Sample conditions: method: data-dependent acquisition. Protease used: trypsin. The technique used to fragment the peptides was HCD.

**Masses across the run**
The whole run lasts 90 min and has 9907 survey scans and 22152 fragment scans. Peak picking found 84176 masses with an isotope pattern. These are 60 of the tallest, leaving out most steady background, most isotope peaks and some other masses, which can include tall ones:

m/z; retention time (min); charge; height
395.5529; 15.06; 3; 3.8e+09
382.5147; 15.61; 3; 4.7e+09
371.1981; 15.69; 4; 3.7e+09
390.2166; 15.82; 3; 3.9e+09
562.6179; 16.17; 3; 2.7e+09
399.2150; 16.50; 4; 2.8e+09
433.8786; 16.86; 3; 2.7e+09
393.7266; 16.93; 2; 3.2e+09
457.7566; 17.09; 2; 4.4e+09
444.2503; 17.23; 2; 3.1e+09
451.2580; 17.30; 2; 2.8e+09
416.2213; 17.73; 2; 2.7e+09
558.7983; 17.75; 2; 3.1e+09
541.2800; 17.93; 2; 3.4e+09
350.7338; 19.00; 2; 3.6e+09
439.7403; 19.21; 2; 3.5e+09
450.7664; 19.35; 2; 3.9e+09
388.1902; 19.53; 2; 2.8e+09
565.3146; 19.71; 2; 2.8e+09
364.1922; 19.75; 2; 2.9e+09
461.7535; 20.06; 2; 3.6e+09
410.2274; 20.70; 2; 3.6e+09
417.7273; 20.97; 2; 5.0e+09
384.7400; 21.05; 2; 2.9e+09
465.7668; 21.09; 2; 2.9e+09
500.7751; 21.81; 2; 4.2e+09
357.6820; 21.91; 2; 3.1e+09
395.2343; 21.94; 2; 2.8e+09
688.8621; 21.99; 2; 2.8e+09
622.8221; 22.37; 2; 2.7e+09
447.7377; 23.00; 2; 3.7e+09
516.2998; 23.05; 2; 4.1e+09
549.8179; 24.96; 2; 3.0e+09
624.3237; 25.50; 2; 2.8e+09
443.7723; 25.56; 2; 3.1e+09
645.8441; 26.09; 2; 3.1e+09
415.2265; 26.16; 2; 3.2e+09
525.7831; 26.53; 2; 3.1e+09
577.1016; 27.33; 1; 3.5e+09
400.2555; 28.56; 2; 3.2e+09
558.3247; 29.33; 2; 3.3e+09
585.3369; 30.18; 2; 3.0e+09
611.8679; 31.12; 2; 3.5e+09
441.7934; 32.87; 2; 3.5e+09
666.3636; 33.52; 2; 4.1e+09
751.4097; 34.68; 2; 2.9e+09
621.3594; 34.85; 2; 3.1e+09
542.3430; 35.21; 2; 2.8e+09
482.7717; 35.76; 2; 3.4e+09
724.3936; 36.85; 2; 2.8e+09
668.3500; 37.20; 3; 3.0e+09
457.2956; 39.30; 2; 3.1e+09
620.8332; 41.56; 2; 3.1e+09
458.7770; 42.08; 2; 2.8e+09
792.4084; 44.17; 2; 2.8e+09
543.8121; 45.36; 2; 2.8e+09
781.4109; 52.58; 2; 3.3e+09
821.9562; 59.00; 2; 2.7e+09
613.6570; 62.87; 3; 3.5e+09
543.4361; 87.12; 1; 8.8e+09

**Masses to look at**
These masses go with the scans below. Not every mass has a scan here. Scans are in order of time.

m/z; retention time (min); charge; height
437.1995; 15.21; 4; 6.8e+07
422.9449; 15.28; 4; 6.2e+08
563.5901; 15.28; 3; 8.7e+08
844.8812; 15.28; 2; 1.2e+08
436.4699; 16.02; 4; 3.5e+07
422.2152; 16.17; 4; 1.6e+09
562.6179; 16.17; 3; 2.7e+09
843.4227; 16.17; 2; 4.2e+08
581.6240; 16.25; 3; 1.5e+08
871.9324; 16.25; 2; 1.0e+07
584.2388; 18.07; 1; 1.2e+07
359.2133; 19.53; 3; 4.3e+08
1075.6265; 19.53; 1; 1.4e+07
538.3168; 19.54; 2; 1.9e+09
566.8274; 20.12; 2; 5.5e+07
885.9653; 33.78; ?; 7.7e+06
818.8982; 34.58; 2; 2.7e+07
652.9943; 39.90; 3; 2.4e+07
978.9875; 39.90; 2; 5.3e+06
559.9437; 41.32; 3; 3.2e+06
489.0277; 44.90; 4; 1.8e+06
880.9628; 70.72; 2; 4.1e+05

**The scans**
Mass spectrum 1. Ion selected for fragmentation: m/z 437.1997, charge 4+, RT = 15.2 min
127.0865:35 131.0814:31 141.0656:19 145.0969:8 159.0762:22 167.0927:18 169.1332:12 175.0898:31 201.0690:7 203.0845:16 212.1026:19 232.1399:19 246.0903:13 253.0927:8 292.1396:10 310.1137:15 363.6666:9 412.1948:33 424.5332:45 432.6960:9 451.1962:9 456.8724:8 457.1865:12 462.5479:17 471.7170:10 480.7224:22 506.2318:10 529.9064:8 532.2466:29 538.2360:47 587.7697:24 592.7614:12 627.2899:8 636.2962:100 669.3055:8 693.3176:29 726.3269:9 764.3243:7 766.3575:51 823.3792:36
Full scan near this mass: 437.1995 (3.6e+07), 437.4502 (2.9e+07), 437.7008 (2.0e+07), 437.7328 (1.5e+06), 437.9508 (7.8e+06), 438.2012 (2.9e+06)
Hits:
- GTAMNPVDHPH[Carbamidomethyl]GGGEGR (65%)
- GTAMNPVDHPHGGGE[Carbamidomethyl]GR (5%)
- none of these (30%)
The fragments leave the site open.
Assignments, taking the likeliest candidate:
636.2962,y12 2+
538.2360,y10 2+
424.5332,y12 3+
823.3792,y8
412.1948,y8 2+
131.0814,a2
175.0898,AM-CO internal
532.2466,y6
587.7697,y11 2+
159.0762,b2
480.7224,y9 2+
141.0656,b2-H2O
232.1399,y2
212.1026,b3-H2O
203.0845,AM internal
246.0903,MN internal
457.1865,b5-H2O
471.7170,y9-H2O 2+
292.1396,PH[Carbamidomethyl] internal
506.2318,y14 3+
432.6960,parent-H2O 4+
726.3269,y7
363.6666,y7 2+
253.0927,DH internal
529.9064,y15 3+

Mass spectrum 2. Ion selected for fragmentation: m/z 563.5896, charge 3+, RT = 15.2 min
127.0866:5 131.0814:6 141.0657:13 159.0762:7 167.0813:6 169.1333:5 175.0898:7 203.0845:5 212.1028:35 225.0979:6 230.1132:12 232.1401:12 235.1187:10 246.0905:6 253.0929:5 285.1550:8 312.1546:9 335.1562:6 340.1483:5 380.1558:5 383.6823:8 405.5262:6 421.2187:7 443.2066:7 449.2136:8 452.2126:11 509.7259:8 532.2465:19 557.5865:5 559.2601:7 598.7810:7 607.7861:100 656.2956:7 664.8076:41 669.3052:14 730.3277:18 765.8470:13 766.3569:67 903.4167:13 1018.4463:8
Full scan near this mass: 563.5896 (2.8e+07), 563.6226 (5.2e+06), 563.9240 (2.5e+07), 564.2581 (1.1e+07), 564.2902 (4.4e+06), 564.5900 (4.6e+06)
Hits:
- GTAMNPVDHPHGGGEGR (99%)
Assignments:
607.7861,y12 2+
766.3569,y8
664.8076,y13 2+
212.1028,b3-H2O
532.2465,y6
730.3277,y14 2+
669.3052,y7
141.0657,b2-H2O
903.4167,y9
765.8470,y15 2+
232.1401,y2
230.1132,b3
452.2126,y9 2+
235.1187,HP internal
312.1546,PVD internal
383.6823,y8 2+
1018.4463,y10
509.7259,y10 2+
449.2136,PVDH internal
443.2066,y9-H2O 2+
598.7810,y12-H2O 2+
159.0762,b2
656.2956,y13-NH3 2+
559.2601,y11 2+
175.0898,AM-CO internal
335.1562,y7 2+
246.0905,MN internal
131.0814,a2
225.0979,DH-CO internal
557.5865,parent-H2O 3+
253.0929,DH internal
203.0845,AM internal

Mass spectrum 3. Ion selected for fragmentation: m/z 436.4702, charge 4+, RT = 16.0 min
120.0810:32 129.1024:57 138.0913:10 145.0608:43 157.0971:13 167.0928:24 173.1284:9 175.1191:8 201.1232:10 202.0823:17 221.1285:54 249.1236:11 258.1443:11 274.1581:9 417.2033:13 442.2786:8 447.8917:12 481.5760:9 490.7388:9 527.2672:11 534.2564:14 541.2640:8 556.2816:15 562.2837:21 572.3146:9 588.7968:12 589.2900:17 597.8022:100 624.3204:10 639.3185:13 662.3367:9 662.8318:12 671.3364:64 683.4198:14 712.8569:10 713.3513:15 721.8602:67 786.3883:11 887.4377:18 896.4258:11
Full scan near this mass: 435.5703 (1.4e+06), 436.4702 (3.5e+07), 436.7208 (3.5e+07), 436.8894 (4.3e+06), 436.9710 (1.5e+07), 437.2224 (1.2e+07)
Hits:
- SGGVTFAARPQDH[Carbamidomethyl]SQK (70%)
- none of these (30%)
Assignments:
597.8022,y10 2+
721.8602,y12 2+
671.3364,y11 2+
129.1024,y1-H2O
221.1285,TF-CO internal
145.0608,b2
120.0810,immonium F
562.2837,y9 2+
202.0823,b3
589.2900,y10-NH3 2+
556.2816,y4
713.3513,y12-NH3 2+
157.0971,GV internal
588.7968,y10-H2O 2+
447.8917,y11 3+
249.1236,TF internal
258.1443,y2-NH3
896.4258,y7
712.8569,y12-H2O 2+
201.1232,VT internal
138.0913,y2 2+
662.3367,y11-H2O 2+
173.1284,VT-CO internal
481.5760,y12 3+

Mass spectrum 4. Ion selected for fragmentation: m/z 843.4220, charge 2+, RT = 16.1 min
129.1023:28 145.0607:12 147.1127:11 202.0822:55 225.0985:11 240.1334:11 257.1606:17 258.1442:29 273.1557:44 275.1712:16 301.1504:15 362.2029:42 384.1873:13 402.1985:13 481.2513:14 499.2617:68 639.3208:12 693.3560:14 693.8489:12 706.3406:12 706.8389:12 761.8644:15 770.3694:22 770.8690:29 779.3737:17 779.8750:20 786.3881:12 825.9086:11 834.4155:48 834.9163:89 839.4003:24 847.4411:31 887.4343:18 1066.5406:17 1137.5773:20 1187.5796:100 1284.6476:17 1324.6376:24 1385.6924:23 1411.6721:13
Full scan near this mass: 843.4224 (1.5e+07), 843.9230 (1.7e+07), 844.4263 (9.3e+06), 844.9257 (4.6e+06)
Hits:
- SGGVTFAARPQDHSQK (99%)
Assignments:
1187.5796,b12
834.9163,parent-H2O 2+ 13C
499.2617,y4
202.0822,b3
834.4155,parent-H2O 2+
273.1557,a4
362.2029,y3
847.4411,b9
258.1442,y2-NH3
770.8690,b15 2+ 13C
129.1023,y1-H2O
1324.6376,b13
839.4003,y7
1385.6924,y12
770.3694,b15 2+
1137.5773,y10
1284.6476,y11
1066.5406,y9
257.1606,y2-H2O
275.1712,y2
301.1504,b4
481.2513,y4-H2O
693.3560,y12 2+
1411.6721,b14
402.1985,b5
384.1873,b5-H2O
145.0607,b2
706.8389,b14 2+ 13C
706.3406,b14 2+
147.1127,y1
225.0985,HS internal

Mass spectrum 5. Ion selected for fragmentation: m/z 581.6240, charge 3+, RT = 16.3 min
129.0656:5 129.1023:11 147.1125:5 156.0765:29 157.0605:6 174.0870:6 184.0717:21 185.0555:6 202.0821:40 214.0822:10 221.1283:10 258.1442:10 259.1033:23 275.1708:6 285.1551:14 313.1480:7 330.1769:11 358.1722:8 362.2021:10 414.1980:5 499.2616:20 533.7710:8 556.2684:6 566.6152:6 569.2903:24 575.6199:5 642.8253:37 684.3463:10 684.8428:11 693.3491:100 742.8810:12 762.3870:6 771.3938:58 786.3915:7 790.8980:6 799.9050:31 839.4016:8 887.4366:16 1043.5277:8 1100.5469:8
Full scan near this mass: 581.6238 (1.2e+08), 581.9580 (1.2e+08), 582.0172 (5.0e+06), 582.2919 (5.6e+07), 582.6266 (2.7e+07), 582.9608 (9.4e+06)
Compared with scan 4, this peptide measures about 57.02 Da heavier. Recurring here: that scan's y1, y2, y3, y4, y7 and y12 2+. Moved by the same mass: that scan's b2 to 202.0821, b3 to 259.1033, b4 to 358.1722.
Hits:
- [Carbamidomethyl]-SGGVTFAARPQDHSQK (85%)
- none of these (15%)
Assignments:
693.3491,y12 2+
771.3938,y14 2+
202.0821,b2
642.8253,y11 2+
799.9050,y15 2+
569.2903,y10 2+
259.1033,b3
184.0717,b2-H2O
499.2616,y4
887.4366,b9-NH3
742.8810,y13 2+
684.8428,y12-H2O 2+ 13C
129.1023,y1-H2O
330.1769,a4
258.1442,y2-NH3
362.2021,y3
684.3463,y12-H2O 2+
839.4016,y7
533.7710,y9 2+
358.1722,b4
275.1708,y2
762.3870,y14-H2O 2+
790.8980,y15-H2O 2+
174.0870,a2
147.1125,y1
575.6199,parent-H2O 3+

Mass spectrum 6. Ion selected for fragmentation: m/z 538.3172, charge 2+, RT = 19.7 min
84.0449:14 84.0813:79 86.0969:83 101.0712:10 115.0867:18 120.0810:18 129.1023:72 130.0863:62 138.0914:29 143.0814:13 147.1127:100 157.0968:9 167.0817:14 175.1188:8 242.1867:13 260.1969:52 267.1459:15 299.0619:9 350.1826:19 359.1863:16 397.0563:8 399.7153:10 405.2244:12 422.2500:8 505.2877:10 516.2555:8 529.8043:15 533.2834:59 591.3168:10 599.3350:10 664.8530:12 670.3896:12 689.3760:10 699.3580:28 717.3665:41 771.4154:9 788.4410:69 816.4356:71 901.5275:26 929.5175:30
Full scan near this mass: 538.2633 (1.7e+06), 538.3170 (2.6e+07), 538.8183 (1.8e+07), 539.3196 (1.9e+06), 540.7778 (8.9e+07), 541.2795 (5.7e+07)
Hits:
- RTFQPSVLK (98%)
Assignments:
147.1127,y1
86.0969,immonium L/I
84.0813,immonium K-NH3
129.1023,y1-H2O
816.4356,b7
788.4410,a7
130.0863,y1-NH3
533.2834,b4
260.1969,y2
717.3665,b6
929.5175,b8
699.3580,b6-H2O
901.5275,a8
350.1826,b6-H2O 2+
120.0810,immonium F
359.1863,b6 2+
529.8043,parent-NH3 2+
267.1459,b4 2+
84.0449,immonium Q-NH3
242.1867,y2-H2O
405.2244,b3
101.0712,immonium Q
689.3760,a6
399.7153,b7-H2O 2+
505.2877,a4
516.2555,b4-NH3

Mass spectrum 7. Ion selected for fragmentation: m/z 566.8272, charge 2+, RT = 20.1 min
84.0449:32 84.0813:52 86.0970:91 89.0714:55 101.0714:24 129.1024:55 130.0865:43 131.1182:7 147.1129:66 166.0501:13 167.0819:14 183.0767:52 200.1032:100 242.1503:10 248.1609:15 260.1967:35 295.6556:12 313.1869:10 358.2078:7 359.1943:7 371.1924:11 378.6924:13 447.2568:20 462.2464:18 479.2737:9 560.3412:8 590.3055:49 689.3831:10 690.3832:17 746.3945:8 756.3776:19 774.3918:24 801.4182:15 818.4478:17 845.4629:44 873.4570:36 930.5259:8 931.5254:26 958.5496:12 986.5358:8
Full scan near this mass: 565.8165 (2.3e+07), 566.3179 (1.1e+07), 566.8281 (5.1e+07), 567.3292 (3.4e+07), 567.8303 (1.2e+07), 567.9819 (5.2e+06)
Hits:
- [Carbamidomethyl]-RTFQPSVLK (45%)
- none of these (55%)
Assignments:
86.0970,immonium L/I
147.1129,y1
129.1024,y1-H2O
84.0813,immonium K-NH3
590.3055,b4
845.4629,a7
130.0865,y1-NH3
873.4570,b7
260.1967,y2
84.0449,immonium Q-NH3
774.3918,b6
101.0714,immonium Q
756.3776,b6-H2O
462.2464,b3
378.6924,b6-H2O 2+
295.6556,b4 2+
958.5496,a8
986.5358,b8
746.3945,a6

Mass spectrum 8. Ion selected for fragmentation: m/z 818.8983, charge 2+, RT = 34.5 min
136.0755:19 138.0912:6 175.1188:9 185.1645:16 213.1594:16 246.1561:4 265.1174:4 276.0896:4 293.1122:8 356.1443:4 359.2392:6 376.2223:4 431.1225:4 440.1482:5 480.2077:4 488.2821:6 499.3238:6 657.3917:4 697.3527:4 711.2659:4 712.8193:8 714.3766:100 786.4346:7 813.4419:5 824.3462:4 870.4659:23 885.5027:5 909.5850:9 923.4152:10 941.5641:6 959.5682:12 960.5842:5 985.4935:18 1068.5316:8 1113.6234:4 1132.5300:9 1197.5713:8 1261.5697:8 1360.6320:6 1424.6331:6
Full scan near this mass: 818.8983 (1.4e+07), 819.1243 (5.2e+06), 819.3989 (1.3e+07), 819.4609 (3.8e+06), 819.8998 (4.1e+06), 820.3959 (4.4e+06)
Hits:
- VLYEM[Oxidation]DGVPEELAR (99%)
Assignments:
714.3766,y6
870.4659,y8
136.0755,immonium Y
985.4935,y9
185.1645,a2
213.1594,b2
923.4152,b8
1132.5300,y10
175.1188,y1
1261.5697,y11
293.1122,YE internal
712.8193,y12 2+
1068.5316,y10-CH4SO
1197.5713,y11-CH4SO
1424.6331,y12
359.2392,y3
488.2821,y4
1360.6320,y12-CH4SO
813.4419,y7
440.1482,YEM[Oxidation] internal
376.2223,b3
246.1561,y2
265.1174,YE-CO internal
697.3527,y6-NH3
356.1443,PEE internal
824.3462,b7

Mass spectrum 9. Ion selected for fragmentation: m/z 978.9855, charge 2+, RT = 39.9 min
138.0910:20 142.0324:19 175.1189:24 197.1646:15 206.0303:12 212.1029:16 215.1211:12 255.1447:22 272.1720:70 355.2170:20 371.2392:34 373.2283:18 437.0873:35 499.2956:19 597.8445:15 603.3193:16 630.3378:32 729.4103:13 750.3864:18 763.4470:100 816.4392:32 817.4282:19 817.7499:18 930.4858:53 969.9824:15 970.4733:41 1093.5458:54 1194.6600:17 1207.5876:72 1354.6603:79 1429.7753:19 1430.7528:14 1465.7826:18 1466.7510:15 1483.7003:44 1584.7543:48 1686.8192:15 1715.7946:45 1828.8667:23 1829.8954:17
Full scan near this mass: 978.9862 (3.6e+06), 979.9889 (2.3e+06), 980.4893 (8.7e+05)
Hits:
- KLMTEFNYNSVMQVPR (99%)
Assignments:
1354.6603,y11
1207.5876,y10
272.1720,y2
1093.5458,y9
930.4858,y8
1584.7543,y13
1715.7946,y14
1483.7003,y12
970.4733,parent-NH3 2+
371.2392,y3
816.4392,y7
630.3378,y5
175.1189,y1
1828.8667,y15
255.1447,y2-NH3
355.2170,b3-H2O
499.2956,y4
373.2283,b3
750.3864,b6
603.3193,b5
969.9824,parent-H2O 2+
729.4103,y6

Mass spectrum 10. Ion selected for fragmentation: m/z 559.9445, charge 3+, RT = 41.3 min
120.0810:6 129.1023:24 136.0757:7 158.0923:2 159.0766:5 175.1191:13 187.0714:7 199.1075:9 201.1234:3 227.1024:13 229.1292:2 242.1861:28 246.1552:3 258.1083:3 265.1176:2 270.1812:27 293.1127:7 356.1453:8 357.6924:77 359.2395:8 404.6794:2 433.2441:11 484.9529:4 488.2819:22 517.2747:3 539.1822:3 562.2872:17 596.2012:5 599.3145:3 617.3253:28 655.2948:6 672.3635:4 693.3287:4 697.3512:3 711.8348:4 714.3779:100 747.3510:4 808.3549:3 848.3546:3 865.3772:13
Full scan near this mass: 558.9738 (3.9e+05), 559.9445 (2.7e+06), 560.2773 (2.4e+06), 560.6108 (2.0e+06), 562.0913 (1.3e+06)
Compared with scan 8, the neutral mass is about 41.03 Da heavier. The peaks in common include that scan's y1, y2, y3, y4 and y6. Moved by the same mass: that scan's b7 to 865.3772.
Hits:
- [Carbamidomethyl]-VLYEMDGVPEELAR (75%)
- none of these (25%)
Assignments:
714.3779,y6
357.6924,y6 2+
242.1861,a2
617.3253,y5
270.1812,b2
129.1023,a1
488.2819,y4
562.2872,b4
865.3772,b7
227.1024,PE internal
175.1191,y1
433.2441,b3
199.1075,PE-CO internal
356.1453,PEE internal
359.2395,y3
293.1127,YE internal
136.0757,immonium Y
693.3287,b5
808.3549,b6
539.1822,YEMD internal
599.3145,y5-H2O
697.3512,y6-NH3
246.1552,y2
158.0923,y1-NH3
229.1292,y2-NH3
265.1176,YE-CO internal

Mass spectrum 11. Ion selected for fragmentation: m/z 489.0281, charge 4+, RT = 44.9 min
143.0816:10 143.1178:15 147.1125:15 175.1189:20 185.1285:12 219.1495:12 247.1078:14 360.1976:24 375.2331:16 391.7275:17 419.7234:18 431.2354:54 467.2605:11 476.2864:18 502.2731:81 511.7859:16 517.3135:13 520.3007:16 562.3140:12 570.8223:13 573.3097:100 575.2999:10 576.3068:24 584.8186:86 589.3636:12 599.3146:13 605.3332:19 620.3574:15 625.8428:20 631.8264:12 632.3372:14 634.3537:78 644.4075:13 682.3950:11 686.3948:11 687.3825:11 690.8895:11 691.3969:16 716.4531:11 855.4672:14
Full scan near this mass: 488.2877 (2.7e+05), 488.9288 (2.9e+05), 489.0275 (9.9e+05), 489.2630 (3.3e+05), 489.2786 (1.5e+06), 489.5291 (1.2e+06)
Hits:
- RAELEAK[Carbamidomethyl]LAEVLAAANAR (65%)
- none of these (35%)
Assignments:
573.3097,y6
584.8186,b10 2+
502.2731,y5
634.3537,b11 2+
431.2354,y4
360.1976,y3
576.3068,b10-NH3 2+
625.8428,b11-NH3 2+
175.1189,y1
419.7234,b7-NH3 2+
691.3969,b12 2+ 13C
511.7859,b9-NH3 2+
520.3007,b9 2+
855.4672,b7
599.3146,b5
185.1285,LA internal
690.8895,b12 2+
686.3948,y7
143.0816,AA internal

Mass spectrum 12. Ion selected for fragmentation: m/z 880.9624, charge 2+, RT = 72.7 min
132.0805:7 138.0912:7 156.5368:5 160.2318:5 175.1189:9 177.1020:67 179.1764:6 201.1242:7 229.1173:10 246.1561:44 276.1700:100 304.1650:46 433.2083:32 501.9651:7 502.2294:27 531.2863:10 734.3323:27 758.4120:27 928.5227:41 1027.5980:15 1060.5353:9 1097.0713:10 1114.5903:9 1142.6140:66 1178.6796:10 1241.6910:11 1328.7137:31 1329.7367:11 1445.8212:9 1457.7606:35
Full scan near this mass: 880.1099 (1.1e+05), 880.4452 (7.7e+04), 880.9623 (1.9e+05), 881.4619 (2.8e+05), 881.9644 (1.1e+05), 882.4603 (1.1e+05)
Hits:
- [Carbamidomethyl]-FVESVDVAVNLGIDAR (70%)
- none of these (30%)
Assignments:
276.1700,a2
177.1020,a1
1142.6140,y11
304.1650,b2
246.1561,y2
928.5227,y9
1457.7606,y14
433.2083,b3
1328.7137,y13
758.4120,y7
734.3323,b6
502.2294,b4-H2O
1027.5980,y10
1241.6910,y12
229.1173,VE internal
531.2863,y5
175.1189,y1
201.1242,VE-CO internal

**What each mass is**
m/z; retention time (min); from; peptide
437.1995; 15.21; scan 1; GTAMNPVDHPH[Carbamidomethyl]GGGEGR (uncertain)
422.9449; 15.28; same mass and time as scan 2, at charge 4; GTAMNPVDHPHGGGEGR
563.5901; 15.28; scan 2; GTAMNPVDHPHGGGEGR
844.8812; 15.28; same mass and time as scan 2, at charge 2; GTAMNPVDHPHGGGEGR
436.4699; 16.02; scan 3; SGGVTFAARPQDH[Carbamidomethyl]SQK (uncertain)
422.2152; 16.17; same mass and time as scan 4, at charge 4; SGGVTFAARPQDHSQK
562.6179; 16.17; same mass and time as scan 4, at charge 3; SGGVTFAARPQDHSQK
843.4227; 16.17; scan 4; SGGVTFAARPQDHSQK
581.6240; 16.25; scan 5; [Carbamidomethyl]-SGGVTFAARPQDHSQK
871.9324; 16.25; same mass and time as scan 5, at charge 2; [Carbamidomethyl]-SGGVTFAARPQDHSQK
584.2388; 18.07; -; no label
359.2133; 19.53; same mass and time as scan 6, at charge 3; RTFQPSVLK
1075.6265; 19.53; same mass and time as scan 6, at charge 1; RTFQPSVLK
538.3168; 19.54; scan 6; RTFQPSVLK
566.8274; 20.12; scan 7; [Carbamidomethyl]-RTFQPSVLK (only a guess)
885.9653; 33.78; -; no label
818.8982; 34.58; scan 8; VLYEM[Oxidation]DGVPEELAR
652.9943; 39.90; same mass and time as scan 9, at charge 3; KLMTEFNYNSVMQVPR
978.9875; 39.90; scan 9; KLMTEFNYNSVMQVPR
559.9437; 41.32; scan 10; [Carbamidomethyl]-VLYEMDGVPEELAR (uncertain)
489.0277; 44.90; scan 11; RAELEAK[Carbamidomethyl]LAEVLAAANAR (uncertain)
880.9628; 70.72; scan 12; [Carbamidomethyl]-FVESVDVAVNLGIDAR (uncertain)